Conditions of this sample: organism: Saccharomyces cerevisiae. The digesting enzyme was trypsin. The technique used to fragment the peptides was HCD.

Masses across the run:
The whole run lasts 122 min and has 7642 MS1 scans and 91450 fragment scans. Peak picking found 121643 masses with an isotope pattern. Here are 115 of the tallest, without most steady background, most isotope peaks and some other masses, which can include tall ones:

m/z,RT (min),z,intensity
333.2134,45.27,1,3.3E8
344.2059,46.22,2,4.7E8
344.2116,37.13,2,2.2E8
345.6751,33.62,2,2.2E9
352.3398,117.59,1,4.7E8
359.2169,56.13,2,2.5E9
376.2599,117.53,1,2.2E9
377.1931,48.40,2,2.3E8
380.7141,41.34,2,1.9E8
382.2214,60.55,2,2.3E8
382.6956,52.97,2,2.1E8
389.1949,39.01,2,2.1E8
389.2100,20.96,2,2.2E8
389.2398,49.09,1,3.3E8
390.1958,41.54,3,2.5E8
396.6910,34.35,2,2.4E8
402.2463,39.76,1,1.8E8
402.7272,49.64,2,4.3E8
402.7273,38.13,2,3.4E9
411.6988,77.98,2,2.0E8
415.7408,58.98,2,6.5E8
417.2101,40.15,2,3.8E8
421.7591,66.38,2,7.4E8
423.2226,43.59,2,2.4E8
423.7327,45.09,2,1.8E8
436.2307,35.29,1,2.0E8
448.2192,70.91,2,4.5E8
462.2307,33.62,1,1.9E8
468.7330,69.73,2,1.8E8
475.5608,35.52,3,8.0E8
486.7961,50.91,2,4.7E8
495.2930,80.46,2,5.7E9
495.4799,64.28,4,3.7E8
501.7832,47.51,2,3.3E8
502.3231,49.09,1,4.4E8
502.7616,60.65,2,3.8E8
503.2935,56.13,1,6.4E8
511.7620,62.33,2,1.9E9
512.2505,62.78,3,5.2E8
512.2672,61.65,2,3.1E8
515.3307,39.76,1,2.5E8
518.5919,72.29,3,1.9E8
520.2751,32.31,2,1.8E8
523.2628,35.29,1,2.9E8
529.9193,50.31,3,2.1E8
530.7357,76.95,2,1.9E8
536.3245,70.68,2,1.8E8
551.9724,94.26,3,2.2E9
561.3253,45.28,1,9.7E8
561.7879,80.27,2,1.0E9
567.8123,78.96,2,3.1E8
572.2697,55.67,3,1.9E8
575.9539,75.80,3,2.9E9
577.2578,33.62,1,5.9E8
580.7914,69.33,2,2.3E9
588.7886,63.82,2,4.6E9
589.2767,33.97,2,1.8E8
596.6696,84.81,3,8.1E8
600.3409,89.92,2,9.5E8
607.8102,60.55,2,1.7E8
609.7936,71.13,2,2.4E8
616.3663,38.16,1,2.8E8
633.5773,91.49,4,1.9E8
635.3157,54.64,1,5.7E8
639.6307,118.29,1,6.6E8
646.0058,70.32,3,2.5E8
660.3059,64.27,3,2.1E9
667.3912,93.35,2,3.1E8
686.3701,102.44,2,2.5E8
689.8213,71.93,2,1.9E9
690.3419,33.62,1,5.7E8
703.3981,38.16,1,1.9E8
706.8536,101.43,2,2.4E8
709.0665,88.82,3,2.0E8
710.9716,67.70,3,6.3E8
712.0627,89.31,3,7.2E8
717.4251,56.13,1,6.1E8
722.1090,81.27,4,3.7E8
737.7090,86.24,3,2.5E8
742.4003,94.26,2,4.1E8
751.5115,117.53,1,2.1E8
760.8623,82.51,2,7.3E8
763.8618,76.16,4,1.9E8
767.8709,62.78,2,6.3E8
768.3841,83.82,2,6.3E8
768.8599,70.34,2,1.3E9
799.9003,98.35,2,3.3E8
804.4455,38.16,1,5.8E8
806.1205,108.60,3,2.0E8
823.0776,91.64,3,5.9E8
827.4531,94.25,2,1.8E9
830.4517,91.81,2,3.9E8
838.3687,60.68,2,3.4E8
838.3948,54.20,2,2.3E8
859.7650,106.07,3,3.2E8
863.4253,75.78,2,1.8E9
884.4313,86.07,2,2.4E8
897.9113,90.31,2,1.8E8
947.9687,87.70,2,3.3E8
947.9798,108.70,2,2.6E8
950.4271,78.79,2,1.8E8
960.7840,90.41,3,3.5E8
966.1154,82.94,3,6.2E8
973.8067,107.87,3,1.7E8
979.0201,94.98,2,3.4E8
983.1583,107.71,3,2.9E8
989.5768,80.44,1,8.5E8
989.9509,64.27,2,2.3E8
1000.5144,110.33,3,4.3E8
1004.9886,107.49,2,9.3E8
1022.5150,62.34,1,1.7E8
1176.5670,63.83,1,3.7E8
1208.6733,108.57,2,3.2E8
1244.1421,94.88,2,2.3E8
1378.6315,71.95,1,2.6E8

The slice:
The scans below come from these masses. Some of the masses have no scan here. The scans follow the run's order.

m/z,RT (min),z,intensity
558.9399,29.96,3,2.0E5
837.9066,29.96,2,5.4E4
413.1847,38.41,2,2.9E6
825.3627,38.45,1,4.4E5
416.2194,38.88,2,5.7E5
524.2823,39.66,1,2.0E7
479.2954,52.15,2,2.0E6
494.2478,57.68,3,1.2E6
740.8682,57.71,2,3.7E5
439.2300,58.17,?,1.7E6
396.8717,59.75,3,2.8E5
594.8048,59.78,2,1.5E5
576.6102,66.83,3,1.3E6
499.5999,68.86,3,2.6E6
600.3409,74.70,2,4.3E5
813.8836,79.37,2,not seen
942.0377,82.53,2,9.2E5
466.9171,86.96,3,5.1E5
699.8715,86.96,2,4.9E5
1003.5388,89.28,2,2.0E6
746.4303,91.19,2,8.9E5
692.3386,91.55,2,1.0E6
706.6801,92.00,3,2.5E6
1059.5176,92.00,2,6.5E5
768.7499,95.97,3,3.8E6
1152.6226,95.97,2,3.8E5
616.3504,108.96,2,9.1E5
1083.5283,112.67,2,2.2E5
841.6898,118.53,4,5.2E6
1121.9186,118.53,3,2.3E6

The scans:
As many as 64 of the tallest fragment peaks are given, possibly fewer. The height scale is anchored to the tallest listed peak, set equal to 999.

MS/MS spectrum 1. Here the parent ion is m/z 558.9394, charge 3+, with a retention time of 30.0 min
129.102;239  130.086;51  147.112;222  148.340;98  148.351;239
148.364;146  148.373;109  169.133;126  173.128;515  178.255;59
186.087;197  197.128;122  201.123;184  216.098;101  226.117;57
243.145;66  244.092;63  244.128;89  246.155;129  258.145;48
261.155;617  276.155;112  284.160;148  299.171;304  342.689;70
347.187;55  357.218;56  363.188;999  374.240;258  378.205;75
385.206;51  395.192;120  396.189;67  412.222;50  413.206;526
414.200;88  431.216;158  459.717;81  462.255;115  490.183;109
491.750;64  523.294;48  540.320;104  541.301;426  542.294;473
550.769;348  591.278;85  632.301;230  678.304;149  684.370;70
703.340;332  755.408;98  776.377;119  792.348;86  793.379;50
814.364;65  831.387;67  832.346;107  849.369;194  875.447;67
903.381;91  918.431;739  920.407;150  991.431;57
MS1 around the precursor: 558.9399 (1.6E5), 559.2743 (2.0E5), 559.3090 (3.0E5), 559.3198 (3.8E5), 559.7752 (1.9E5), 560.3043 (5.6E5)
Explained peaks: 129.10 (y1-H2O); 130.09 (y1-NH3); 147.11 (y1); 243.15 (y2-H2O); 244.13 (y2-NH3); 261.16 (y2); 342.69 (b6++); 357.22 (b3); 378.21 (b7++); 591.28 (y5); 678.30 (y6); 684.37 (b6); 755.41 (b7); 792.35 (y7); 832.35 (y8-NH3); 849.37 (y8); 903.38 (y9-NH3); 920.41 (y9); 991.43 (y10)
Candidate: LKDQQAAAGNSSQDNK
Match probability: 99%
Runners-up: n/a

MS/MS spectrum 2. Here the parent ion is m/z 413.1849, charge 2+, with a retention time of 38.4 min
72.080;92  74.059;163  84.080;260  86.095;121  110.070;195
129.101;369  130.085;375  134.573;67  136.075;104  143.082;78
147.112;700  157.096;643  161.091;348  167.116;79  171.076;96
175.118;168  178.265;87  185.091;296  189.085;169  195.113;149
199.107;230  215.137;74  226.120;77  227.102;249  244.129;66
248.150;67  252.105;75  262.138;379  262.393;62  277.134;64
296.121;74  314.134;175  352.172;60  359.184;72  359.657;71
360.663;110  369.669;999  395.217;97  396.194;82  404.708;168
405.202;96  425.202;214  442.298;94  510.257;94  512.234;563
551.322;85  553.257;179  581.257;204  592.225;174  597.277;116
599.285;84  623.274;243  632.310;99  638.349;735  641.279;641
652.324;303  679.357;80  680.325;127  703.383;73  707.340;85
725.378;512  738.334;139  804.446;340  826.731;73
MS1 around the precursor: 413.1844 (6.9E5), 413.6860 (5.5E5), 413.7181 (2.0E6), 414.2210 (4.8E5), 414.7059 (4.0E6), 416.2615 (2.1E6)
Explained peaks: 84.08 (imm(K-NH3)); 129.10 (y1-H2O); 130.09 (y1-NH3); 136.08 (imm(Y)); 147.11 (y1); 157.10 (a2); 185.09 (b2); 199.11 (int. PE-CO); 227.10 (int. PE); 244.13 (y2-H2O); 262.14 (y2); 296.12 (b3-H2O); 314.13 (b3); 360.66 (y6-H2O++); 369.67 (y6++); 425.20 (y3); 512.23 (y4); 592.23 (int. PESYD); 623.27 (y5-H2O); 641.28 (y5); 738.33 (y6)
Candidate: SPESYDK
Match probability: 99%
Runners-up: n/a

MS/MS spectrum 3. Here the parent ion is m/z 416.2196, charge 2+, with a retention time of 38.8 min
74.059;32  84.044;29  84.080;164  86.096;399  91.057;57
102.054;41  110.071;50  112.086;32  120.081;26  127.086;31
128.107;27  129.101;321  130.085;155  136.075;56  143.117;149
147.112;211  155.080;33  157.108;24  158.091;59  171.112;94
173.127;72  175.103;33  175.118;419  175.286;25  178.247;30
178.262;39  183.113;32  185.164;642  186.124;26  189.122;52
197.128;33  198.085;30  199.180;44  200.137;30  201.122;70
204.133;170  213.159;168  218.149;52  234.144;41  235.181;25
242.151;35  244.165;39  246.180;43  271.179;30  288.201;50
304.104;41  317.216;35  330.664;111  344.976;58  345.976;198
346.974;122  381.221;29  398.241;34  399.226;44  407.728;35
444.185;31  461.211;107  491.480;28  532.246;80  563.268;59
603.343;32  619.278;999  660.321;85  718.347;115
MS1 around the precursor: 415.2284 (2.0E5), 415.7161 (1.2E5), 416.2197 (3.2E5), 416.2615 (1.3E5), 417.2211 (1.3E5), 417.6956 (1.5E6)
Explained peaks: 86.10 (imm(L/I)); 112.09 (imm(R-NH3)); 157.11 (y1-H2O); 158.09 (y1-NH3); 175.12 (y1); 185.16 (a2); 213.16 (b2); 444.19 (y4-NH3); 461.21 (y4); 532.25 (y5); 619.28 (y6); 718.35 (y7)
Candidate: LVSAGNDR
Match probability: 85%
Runners-up: n/a

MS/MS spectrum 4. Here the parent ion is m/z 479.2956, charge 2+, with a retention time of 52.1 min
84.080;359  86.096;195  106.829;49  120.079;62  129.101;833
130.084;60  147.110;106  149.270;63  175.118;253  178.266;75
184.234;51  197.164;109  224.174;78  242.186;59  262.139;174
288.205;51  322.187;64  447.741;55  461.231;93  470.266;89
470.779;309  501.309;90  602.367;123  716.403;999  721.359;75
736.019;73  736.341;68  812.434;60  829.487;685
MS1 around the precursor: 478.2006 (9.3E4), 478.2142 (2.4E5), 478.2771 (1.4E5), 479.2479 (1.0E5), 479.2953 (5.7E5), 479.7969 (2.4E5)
Explained peaks: 84.08 (imm(K-NH3)); 86.10 (imm(L/I)); 175.12 (y1); 224.17 (b2-H2O); 242.19 (b2); 288.21 (y2); 470.78 (prec-NH3++); 501.31 (y4); 602.37 (y5); 716.40 (y6); 829.49 (y7)
Candidate: KLNTNVIR
Match probability: 99%
Runners-up: n/a

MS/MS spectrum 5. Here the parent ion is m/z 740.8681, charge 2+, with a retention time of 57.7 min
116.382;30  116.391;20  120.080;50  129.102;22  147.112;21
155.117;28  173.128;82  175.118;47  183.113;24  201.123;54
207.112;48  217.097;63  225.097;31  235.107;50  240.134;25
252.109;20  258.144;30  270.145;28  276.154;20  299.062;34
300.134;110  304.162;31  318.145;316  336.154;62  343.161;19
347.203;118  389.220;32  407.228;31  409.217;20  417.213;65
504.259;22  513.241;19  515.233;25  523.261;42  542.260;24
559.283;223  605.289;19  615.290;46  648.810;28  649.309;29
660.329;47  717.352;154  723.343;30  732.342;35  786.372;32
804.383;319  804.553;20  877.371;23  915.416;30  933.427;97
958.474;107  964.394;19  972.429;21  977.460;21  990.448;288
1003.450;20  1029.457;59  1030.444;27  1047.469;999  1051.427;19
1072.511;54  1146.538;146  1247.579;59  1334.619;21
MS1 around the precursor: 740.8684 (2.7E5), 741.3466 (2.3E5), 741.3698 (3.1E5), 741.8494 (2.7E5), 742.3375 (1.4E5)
Explained peaks: 129.10 (y1-H2O); 147.11 (y1); 258.14 (y2-H2O); 276.15 (y2); 409.22 (b4); 504.26 (y4); 523.26 (b5); 605.29 (y10++); 615.29 (y5-H2O); 648.81 (y11++); 649.31 (y11++ 13C); 732.34 (prec-NH3++); 958.47 (y8); 977.46 (b9); 1072.51 (y9); 1334.62 (b12)
Candidate: AISHNPDLEVEEK
Match probability: 90%
Runners-up: n/a

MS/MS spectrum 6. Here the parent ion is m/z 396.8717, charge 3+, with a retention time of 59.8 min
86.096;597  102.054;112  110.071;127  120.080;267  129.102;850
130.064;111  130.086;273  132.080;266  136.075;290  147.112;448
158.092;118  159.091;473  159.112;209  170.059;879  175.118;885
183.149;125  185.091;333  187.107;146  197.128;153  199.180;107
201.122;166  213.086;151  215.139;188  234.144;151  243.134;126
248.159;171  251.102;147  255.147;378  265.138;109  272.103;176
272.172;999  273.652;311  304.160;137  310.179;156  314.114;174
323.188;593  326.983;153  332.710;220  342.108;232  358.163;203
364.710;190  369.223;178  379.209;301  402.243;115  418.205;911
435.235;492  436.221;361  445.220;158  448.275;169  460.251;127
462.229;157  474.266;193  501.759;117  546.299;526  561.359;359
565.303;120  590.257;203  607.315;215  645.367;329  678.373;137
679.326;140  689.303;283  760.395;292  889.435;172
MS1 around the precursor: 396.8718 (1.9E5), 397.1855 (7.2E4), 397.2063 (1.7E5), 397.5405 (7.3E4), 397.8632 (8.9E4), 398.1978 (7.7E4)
Explained peaks: 86.10 (imm(L/I)); 102.05 (imm(E)); 158.09 (y1-NH3); 159.09 (imm(W)); 175.12 (y1); 265.14 (y4-NH3++); 272.17 (a2); 273.65 (y4++); 304.16 (y2); 323.19 (y5++); 358.16 (int. IED); 418.21 (y3); 436.22 (y7-H2O++); 445.22 (y7++); 501.76 (y8++); 546.30 (y4); 645.37 (y5); 760.40 (y6); 889.44 (y7)
Candidate: WIEDVKNER
Match probability: 99%
Runners-up: n/a

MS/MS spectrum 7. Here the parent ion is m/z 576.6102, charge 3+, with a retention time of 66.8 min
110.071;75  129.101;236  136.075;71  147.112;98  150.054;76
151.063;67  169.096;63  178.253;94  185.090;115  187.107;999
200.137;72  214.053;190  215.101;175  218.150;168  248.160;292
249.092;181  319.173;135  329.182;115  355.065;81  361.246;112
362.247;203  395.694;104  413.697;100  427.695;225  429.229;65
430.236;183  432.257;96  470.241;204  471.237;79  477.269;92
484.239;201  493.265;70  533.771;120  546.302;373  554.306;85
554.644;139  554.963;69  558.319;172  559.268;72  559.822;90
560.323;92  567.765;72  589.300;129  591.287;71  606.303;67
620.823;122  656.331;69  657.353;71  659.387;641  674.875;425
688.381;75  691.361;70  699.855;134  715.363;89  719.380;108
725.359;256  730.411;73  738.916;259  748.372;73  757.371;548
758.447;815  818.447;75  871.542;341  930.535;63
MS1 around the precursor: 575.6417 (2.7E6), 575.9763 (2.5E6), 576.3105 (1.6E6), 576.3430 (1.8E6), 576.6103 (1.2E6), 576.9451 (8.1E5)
Explained peaks: 129.10 (y1-H2O); 136.08 (imm(Y)); 147.11 (y1); 187.11 (a2); 200.14 (y2-H2O); 215.10 (b2); 218.15 (y2); 329.18 (y3-H2O); 620.82 (y10++); 656.33 (y11++); 688.38 (y6); 699.86 (y12++); 725.36 (y13-CH4SO++); 748.37 (y13-H2O++); 757.37 (y13++); 930.54 (y8)
Candidate: DVDSAYM[Oxidation]NKVELQ[Deamidated]AK
Match probability: 65%
Runners-up: DVDSAYM[Oxidation]N[Deamidated]KVELQAK - 30%
The fragments leave the site open.

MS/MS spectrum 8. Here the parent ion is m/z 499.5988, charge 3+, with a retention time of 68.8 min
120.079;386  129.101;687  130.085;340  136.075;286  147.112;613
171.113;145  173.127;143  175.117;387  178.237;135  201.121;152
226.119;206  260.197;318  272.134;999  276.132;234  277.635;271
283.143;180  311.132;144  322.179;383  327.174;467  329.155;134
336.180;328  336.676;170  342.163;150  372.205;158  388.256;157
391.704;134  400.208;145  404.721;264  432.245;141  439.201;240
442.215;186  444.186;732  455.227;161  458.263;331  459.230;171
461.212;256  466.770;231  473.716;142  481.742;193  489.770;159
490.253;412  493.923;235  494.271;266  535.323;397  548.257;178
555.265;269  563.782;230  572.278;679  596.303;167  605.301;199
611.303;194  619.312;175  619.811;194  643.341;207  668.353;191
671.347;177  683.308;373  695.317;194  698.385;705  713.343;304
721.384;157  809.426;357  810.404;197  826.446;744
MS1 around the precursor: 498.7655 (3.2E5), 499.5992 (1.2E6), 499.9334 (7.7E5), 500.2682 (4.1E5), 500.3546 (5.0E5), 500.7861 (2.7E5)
Explained peaks: 120.08 (imm(F)); 129.10 (y1-H2O); 130.09 (y1-NH3); 136.08 (imm(Y)); 147.11 (y1); 260.20 (y2); 272.13 (b2); 276.13 (int. FQ); 277.64 (b5-H2O++); 327.17 (b6-H2O++); 329.16 (b3); 336.18 (b6++); 388.26 (y3); 400.21 (b7++); 439.20 (int. QYF); 444.19 (b4); 481.74 (b8++); 493.92 (prec-NH3+++); 535.32 (y4); 555.27 (b9++); 572.28 (b5); 619.31 (b10++); 619.81 (b10++ 13C); 671.35 (b6); 698.39 (y5); 809.43 (y6-NH3); 826.45 (y6)
Candidate: RN[Deamidated]GDKVQYFQIK
Match probability: 90%
Runners-up: n/a

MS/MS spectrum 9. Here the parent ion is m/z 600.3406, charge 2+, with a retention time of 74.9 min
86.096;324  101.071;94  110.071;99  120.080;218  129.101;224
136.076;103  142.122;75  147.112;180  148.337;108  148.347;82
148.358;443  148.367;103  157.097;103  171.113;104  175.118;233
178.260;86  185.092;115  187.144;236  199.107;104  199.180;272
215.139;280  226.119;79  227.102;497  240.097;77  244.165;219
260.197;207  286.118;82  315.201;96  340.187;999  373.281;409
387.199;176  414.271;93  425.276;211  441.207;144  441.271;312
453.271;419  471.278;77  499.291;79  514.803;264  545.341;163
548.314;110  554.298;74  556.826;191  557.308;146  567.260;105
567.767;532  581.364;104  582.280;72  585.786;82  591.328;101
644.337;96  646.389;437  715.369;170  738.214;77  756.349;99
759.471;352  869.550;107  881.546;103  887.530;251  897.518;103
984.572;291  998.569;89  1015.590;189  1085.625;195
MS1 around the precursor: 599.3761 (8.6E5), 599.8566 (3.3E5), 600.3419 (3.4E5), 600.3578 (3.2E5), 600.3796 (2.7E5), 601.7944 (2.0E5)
Explained peaks: 86.10 (imm(L/I)); 101.07 (imm(Q)); 157.10 (a2); 175.12 (y1); 185.09 (b2); 441.21 (b4); 499.29 (y9-H2O++); 545.34 (y5); 548.31 (y10-NH3++); 554.30 (b5); 556.83 (y10++); 646.39 (y6); 759.47 (y7); 887.53 (y8); 998.57 (y9-NH3); 1015.59 (y9)
Candidate: SPQQITGSLIR
Match probability: 99%
Runners-up: n/a

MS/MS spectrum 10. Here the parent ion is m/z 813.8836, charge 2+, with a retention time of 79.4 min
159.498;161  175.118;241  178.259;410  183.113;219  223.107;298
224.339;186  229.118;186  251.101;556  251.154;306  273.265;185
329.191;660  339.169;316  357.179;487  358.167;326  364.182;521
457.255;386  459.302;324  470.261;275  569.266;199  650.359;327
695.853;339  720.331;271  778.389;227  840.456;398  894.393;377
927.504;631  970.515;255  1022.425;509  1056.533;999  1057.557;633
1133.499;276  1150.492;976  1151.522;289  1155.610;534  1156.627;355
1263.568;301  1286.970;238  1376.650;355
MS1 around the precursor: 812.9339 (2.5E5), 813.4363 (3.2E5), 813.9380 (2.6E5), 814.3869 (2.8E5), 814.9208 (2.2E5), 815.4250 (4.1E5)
Explained peaks: 175.12 (y1); 223.11 (a2); 251.10 (b2); 364.18 (b3); 720.33 (y6); 894.39 (y7); 1022.43 (y8); 1150.49 (y9); 1263.57 (y10); 1376.65 (y11)
Candidate: SYLIQQC[+71.0371]GMEEVR
Match probability: 90%
Runners-up: n/a

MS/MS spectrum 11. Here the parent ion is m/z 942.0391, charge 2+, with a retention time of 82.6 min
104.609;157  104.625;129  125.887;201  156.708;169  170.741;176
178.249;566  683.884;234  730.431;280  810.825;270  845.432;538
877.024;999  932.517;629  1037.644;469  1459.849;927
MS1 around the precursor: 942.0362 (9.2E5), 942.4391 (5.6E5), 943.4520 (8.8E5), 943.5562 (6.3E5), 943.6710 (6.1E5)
Explained peaks: 730.43 (y14++); 845.43 (b7); 877.02 (y16++); 932.52 (prec-H2O++); 1037.64 (y10); 1459.85 (y14)
Candidate: EHRPPIDVVIQAGVVPR as its M+1 isotope
Match probability: 60%
Runners-up: n/a

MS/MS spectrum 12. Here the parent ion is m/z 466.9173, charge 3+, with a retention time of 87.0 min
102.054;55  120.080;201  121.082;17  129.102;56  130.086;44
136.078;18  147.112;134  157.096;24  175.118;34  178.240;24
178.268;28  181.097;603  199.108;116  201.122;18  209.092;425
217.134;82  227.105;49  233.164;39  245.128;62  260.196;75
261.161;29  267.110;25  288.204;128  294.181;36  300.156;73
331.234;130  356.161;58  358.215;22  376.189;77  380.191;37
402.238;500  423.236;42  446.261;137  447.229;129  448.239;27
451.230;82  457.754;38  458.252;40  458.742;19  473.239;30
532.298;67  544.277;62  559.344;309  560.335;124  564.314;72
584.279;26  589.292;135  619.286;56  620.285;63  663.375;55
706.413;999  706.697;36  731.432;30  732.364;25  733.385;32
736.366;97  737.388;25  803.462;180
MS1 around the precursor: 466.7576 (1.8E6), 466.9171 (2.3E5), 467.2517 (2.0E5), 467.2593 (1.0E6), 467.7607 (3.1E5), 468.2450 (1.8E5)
Explained peaks: 102.05 (a1); 120.08 (imm(F)); 121.08 (imm(F) 13C); 175.12 (y1); 267.11 (b2); 288.20 (y2); 380.19 (b3); 423.24 (a4); 451.23 (b4); 564.31 (b5); 589.29 (y5); 663.38 (b6); 736.37 (y6)
Candidate: EHLAIVFGEDIR
Match probability: 98%
Runners-up: n/a

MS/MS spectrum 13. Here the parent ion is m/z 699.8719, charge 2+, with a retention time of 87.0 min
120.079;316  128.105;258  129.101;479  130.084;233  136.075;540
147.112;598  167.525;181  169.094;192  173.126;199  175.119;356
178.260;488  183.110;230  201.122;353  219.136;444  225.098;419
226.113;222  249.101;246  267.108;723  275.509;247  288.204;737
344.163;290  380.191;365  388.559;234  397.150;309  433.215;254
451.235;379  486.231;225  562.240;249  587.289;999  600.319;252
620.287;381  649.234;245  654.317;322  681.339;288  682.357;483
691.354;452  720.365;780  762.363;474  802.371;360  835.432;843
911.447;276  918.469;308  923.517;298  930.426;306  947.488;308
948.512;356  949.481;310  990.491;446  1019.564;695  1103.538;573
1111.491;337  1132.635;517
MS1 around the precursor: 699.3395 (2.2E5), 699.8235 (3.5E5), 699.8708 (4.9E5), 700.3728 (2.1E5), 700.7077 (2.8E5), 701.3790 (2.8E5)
Same neutral mass as scan 12, in a different charge state and at about the same time. Shared peaks include that scan's b2, b3, b4, y1 and y2.
Explained peaks: 120.08 (imm(F)); 175.12 (y1); 249.10 (b2-H2O); 267.11 (b2); 288.20 (y2); 380.19 (b3); 433.22 (b4-H2O); 451.24 (b4); 691.35 (prec-NH3++); 835.43 (y7); 948.51 (y8); 1019.56 (y9); 1132.64 (y10)
Candidate: EHLAIVFGEDIR
Match probability: 99%
Runners-up: n/a

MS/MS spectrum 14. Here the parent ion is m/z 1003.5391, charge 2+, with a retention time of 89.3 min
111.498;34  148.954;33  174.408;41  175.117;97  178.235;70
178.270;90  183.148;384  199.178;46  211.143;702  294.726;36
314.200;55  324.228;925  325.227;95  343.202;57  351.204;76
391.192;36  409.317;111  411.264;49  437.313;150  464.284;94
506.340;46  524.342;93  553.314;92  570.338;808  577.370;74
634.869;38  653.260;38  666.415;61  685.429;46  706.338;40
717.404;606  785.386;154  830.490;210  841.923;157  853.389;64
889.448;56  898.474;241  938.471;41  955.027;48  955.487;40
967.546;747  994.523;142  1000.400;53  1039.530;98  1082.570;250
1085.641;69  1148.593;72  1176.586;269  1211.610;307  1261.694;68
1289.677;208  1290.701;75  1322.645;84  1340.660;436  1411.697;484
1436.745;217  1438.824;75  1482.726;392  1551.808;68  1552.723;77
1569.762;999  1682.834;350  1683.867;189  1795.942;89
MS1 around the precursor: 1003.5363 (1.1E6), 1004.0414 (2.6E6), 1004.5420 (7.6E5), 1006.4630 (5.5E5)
Explained peaks: 175.12 (y1); 183.15 (a2); 211.14 (b2); 324.23 (b3); 409.32 (a4); 437.31 (b4); 506.34 (b5-H2O); 524.34 (b5); 553.31 (y5-NH3); 570.34 (y5); 577.37 (b6-H2O); 666.42 (b7); 706.34 (y12++); 717.40 (y6); 785.39 (y14++); 830.49 (y7); 841.92 (y15++); 889.45 (y16-H2O++); 898.47 (y16++); 955.03 (y17++); 967.55 (y8); 994.52 (prec-H2O++); 1039.53 (b10); 1082.57 (y9); 1148.59 (a11); 1176.59 (b11); 1211.61 (y10); 1289.68 (b12); 1322.65 (y11-H2O); 1340.66 (y11); 1411.70 (y12); 1436.75 (b13); 1482.73 (y13); 1552.72 (y14-NH3); 1569.76 (y14); 1682.83 (y15); 1795.94 (y16)
Candidate: PILISAAEEDHIFPANLR
Match probability: 99%
Runners-up: n/a

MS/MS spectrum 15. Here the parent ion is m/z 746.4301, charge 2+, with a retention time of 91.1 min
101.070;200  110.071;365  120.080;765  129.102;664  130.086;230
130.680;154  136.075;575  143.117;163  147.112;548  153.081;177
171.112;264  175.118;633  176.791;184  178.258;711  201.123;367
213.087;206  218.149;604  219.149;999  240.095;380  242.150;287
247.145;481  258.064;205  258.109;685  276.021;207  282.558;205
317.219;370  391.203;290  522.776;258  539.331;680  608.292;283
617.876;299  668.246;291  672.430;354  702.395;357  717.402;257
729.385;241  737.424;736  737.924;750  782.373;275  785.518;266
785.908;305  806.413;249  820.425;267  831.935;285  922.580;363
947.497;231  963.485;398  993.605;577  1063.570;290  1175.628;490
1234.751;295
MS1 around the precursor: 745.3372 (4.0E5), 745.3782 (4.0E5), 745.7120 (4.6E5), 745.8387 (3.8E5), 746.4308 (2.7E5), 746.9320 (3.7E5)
Explained peaks: 101.07 (imm(Q)); 110.07 (imm(H)); 129.10 (y1-H2O); 130.09 (y1-NH3); 143.12 (int. VA-CO); 147.11 (y1); 171.11 (int. VA); 201.12 (y2-NH3); 218.15 (y2); 240.10 (b2-H2O); 242.15 (int. QL); 258.11 (b2); 317.22 (y3); 522.78 (b9-H2O++); 617.88 (y11++); 672.43 (y6); 737.42 (prec-H2O++); 737.92 (prec-NH3++); 785.52 (y7); 820.43 (b7); 922.58 (y8); 993.61 (y9); 1175.63 (b10); 1234.75 (y11)
Candidate: EQLQAHILELVAK
Match probability: 99%
Runners-up: n/a

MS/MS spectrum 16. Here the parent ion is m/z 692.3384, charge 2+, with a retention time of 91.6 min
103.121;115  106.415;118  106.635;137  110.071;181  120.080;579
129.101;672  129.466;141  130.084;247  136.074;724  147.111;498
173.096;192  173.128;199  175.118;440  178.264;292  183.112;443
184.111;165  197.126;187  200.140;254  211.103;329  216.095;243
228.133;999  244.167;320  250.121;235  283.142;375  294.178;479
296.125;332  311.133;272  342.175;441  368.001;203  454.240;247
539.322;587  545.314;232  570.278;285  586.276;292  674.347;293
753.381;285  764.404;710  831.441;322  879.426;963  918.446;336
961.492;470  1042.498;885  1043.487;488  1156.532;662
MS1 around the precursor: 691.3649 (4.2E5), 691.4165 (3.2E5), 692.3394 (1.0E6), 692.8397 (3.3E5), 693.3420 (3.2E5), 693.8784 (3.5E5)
Explained peaks: 110.07 (imm(H)); 120.08 (imm(F)); 129.10 (y1-H2O); 130.08 (y1-NH3); 136.07 (imm(Y)); 147.11 (y1); 200.14 (a2); 211.10 (b2-NH3); 228.13 (b2); 294.18 (y2); 342.18 (b3); 764.40 (y6); 879.43 (y7); 1042.50 (y8); 1156.53 (y9)
Candidate: LNNYDYGHLFK
Match probability: 99%
Runners-up: n/a

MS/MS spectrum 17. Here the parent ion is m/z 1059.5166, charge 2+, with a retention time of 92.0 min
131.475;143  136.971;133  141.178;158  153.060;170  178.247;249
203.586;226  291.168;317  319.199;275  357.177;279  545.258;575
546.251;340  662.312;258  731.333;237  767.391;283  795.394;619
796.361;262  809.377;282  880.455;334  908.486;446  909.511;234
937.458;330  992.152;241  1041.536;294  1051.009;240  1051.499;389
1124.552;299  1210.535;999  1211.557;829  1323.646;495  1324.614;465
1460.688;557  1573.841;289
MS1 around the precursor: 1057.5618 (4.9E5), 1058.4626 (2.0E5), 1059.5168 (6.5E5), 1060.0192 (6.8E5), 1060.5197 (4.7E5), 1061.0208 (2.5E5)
Explained peaks: 291.17 (y3); 357.18 (int. LQD); 545.26 (b5); 662.31 (y6); 795.39 (b7); 809.38 (y7); 908.49 (b8); 1051.01 (prec-NH3++); 1210.54 (y10); 1323.65 (y11); 1460.69 (y12)
Candidate: TSLQDIHISWQFNQEGSK
Match probability: 90%
Runners-up: n/a

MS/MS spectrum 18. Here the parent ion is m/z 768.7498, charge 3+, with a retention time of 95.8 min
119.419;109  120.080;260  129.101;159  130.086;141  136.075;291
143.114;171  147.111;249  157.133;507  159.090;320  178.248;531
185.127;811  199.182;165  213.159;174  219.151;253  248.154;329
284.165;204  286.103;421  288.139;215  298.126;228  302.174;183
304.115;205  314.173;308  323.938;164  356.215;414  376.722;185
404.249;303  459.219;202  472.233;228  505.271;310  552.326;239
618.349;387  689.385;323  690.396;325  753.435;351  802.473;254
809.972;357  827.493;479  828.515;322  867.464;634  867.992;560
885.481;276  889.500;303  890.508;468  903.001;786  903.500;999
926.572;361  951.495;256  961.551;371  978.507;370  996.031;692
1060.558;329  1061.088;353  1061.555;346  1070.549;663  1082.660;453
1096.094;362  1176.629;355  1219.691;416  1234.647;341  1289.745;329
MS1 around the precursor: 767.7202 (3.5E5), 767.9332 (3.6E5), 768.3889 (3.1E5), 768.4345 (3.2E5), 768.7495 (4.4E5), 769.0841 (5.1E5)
Explained peaks: 129.10 (y1-H2O); 130.09 (y1-NH3); 147.11 (y1); 157.13 (a2); 159.09 (imm(W)); 185.13 (b2); 314.17 (b3); 404.25 (y4); 753.44 (y16++); 809.97 (y17++); 827.49 (y9); 867.46 (y18++); 903.00 (y19++); 903.50 (y19++ 13C); 926.57 (y10); 996.03 (y20++); 1060.56 (y21++); 1070.55 (b22-H2O++); 1082.66 (y12); 1096.09 (y22++)
Candidate: IAEWADITNAHGVVGPGIVSGLK
Match probability: 99%
Runners-up: n/a

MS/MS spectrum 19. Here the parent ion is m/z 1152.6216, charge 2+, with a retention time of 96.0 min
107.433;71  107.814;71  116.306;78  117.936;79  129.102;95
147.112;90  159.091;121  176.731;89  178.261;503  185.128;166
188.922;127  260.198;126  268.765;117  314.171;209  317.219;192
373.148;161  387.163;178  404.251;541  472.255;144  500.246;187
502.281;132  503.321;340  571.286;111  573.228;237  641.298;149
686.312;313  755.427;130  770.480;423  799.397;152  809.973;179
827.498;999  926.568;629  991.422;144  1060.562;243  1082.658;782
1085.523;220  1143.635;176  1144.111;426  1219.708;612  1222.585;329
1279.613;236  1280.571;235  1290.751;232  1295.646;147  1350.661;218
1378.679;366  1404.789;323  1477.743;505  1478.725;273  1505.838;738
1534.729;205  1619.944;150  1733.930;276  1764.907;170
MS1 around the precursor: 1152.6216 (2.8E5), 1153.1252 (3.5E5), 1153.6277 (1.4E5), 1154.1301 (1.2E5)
The same neutral mass as scan 18, at another charge and at about the same time. Shared peaks include that scan's b3, y1, y4, y9, y10, y12, y17++ and y21++.
Explained peaks: 129.10 (y1-H2O); 147.11 (y1); 159.09 (imm(W)); 185.13 (b2); 260.20 (y2); 314.17 (b3); 317.22 (y3); 373.15 (int. WAD); 387.16 (int. AEW); 404.25 (y4); 472.26 (a4); 500.25 (b4); 503.32 (y5); 571.29 (b5); 686.31 (b6); 770.48 (y8); 799.40 (b7); 809.97 (y17++); 827.50 (y9); 926.57 (y10); 1060.56 (y21++); 1082.66 (y12); 1085.52 (b10); 1143.64 (prec-H2O++); 1144.11 (prec-NH3++); 1219.71 (y13); 1222.59 (b11); 1279.61 (b12); 1290.75 (y14); 1378.68 (b13); 1404.79 (y15); 1477.74 (b14); 1505.84 (y16); 1733.93 (y18)
Candidate: IAEWADITNAHGVVGPGIVSGLK
Match probability: 99%
Runners-up: n/a

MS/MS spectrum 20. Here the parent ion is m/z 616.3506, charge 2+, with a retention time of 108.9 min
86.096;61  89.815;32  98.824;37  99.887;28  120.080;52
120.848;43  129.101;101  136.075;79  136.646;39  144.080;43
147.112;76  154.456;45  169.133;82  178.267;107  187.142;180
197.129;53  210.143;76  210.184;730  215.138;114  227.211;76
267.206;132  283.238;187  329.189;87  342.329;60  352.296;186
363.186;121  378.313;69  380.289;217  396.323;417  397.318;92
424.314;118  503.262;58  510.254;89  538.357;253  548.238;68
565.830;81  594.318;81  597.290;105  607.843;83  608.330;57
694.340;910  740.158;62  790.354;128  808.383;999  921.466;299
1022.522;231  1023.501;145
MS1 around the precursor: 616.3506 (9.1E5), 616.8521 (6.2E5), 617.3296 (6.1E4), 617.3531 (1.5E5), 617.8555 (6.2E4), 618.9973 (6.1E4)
Explained peaks: 86.10 (imm(L/I)); 120.08 (imm(F)); 129.10 (y1-H2O); 147.11 (y1); 187.14 (a2); 197.13 (b2-H2O); 215.14 (b2); 363.19 (y3); 510.25 (y4)
Candidate: TLLPVPTFESK
Match probability: 75%
Runners-up: n/a

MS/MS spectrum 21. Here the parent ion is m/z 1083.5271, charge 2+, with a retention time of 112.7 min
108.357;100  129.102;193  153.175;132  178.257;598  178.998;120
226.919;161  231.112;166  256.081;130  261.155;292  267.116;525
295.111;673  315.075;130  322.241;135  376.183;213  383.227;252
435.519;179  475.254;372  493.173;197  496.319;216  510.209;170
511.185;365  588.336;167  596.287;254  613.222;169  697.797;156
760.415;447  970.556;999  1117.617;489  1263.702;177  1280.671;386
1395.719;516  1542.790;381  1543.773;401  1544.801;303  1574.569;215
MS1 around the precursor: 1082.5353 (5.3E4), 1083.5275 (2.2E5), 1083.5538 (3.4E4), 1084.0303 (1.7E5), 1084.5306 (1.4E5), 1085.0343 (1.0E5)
Explained peaks: 129.10 (y1-H2O); 231.11 (b2-CH4SO); 261.16 (y2); 267.12 (a2); 295.11 (b2); 376.18 (y3); 383.23 (int. PITA); 475.25 (y4); 493.17 (b4-H2O); 511.19 (b4); 588.34 (y5); 760.42 (y7); 970.56 (y9); 1117.62 (y10); 1280.67 (y11); 1395.72 (y12); 1542.79 (y13)
Candidate: M[Oxidation]FTDLFDYFPITALVDNK
Match probability: 99%
Runners-up: n/a

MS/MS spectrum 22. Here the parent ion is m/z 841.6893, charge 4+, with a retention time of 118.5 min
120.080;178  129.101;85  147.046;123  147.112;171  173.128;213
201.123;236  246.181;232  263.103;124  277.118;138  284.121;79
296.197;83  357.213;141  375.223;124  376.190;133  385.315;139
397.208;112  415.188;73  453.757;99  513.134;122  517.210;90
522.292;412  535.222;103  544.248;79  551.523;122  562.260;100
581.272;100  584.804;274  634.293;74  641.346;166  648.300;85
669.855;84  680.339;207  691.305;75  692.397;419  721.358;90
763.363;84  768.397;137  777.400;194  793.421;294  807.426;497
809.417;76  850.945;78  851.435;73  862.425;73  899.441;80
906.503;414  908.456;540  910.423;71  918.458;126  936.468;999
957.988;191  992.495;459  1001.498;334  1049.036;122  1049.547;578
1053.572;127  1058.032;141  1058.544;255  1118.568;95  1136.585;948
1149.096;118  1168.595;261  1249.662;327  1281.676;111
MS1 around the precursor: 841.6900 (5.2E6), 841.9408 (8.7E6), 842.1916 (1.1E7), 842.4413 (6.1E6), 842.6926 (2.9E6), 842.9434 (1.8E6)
Explained peaks: 120.08 (imm(F)); 129.10 (y1-H2O); 147.11 (y1); 173.13 (int. SL-CO); 201.12 (int. SL); 246.18 (y2); 263.10 (int. FD); 277.12 (int. FE); 357.21 (y3-H2O); 375.22 (y3); 453.76 (b8++); 522.29 (y4); 581.27 (b5); 584.80 (b10++); 641.35 (b11++); 669.86 (b12++); 680.34 (b6); 692.40 (y6); 768.40 (b15-H2O++); 777.40 (b15++); 793.42 (b7); 807.43 (y7); 850.95 (b16++); 899.44 (b17-H2O++); 906.50 (b8); 908.46 (b17++); 918.46 (y8-H2O); 936.47 (y8); 957.99 (b18++); 992.50 (b19-H2O++); 1001.50 (b19++); 1049.04 (b20-H2O++); 1049.55 (y9); 1053.57 (b9); 1058.03 (b20++); 1118.57 (y10-H2O); 1136.59 (y10); 1149.10 (b22-H2O++); 1168.60 (b10); 1249.66 (y11); 1281.68 (b11)
Candidate: GKEEHVLIFDLGGGTFDVSLLSIEDGIFEVK
Match probability: 99%
Runners-up: n/a

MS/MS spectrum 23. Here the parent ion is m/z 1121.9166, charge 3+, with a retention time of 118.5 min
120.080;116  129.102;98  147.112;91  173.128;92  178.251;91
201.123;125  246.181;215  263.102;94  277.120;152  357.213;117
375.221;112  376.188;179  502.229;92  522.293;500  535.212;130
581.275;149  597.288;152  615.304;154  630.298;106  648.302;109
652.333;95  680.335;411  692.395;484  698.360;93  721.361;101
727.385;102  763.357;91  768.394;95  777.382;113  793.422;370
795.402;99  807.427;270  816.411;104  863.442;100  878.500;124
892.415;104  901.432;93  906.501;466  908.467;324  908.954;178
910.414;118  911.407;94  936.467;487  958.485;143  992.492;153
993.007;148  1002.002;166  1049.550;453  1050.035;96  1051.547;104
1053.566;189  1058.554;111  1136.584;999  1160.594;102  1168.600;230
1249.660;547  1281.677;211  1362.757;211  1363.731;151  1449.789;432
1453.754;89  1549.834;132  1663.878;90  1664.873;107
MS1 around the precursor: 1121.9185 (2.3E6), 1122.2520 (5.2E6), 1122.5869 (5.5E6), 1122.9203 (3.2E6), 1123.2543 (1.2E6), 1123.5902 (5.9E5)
The same neutral mass as scan 22, at another charge and at about the same time. The peaks in common include scan 22's y3, y4, y6, y7, y8, y9, y10 and y11.
Explained peaks: 120.08 (imm(F)); 129.10 (y1-H2O); 147.11 (y1); 173.13 (int. SL-CO); 201.12 (int. SL); 246.18 (y2); 263.10 (int. FD); 277.12 (int. FE); 357.21 (y3-H2O); 375.22 (y3); 376.19 (int. IFD); 522.29 (y4); 581.28 (b5); 680.34 (b6); 692.40 (y6); 698.36 (b13++); 768.39 (b15-H2O++); 793.42 (b7); 807.43 (y7); 906.50 (b8); 908.47 (b17++); 936.47 (y8); 992.49 (b19-H2O++); 1049.55 (y9); 1053.57 (b9); 1136.58 (y10); 1168.60 (b10); 1249.66 (y11); 1281.68 (b11); 1362.76 (y12); 1449.79 (y13); 1663.88 (y15); 1664.87 (y15 13C)
Candidate: GKEEHVLIFDLGGGTFDVSLLSIEDGIFEVK
Match probability: 99%
Runners-up: n/a

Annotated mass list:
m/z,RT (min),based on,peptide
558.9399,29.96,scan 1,LKDQQAAAGNSSQDNK
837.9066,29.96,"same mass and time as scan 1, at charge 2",LKDQQAAAGNSSQDNK
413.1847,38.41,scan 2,SPESYDK
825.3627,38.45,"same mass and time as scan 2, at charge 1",SPESYDK
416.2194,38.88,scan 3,LVSAGNDR
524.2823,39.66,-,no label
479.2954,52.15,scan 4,KLNTNVIR
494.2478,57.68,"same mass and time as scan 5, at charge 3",AISHNPDLEVEEK
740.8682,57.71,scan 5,AISHNPDLEVEEK
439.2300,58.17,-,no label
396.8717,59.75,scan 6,WIEDVKNER
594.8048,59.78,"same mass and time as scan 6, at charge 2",WIEDVKNER
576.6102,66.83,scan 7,DVDSAYM[Oxidation]NKVELQ[Deamidated]AK (site uncertain)
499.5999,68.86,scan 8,RN[Deamidated]GDKVQYFQIK
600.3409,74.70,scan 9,SPQQITGSLIR
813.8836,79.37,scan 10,SYLIQQC[+71.0371]GMEEVR
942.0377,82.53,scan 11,EHRPPIDVVIQAGVVPR as its M+1 isotope (uncertain)
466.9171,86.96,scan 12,EHLAIVFGEDIR
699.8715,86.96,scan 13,EHLAIVFGEDIR
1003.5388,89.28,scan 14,PILISAAEEDHIFPANLR
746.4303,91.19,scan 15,EQLQAHILELVAK
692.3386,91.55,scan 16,LNNYDYGHLFK
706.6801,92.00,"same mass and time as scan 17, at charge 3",TSLQDIHISWQFNQEGSK
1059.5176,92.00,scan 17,TSLQDIHISWQFNQEGSK
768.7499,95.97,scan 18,IAEWADITNAHGVVGPGIVSGLK
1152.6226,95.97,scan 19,IAEWADITNAHGVVGPGIVSGLK
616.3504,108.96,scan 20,TLLPVPTFESK (uncertain)
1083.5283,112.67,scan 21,M[Oxidation]FTDLFDYFPITALVDNK
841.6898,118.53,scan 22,GKEEHVLIFDLGGGTFDVSLLSIEDGIFEVK
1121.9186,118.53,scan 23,GKEEHVLIFDLGGGTFDVSLLSIEDGIFEVK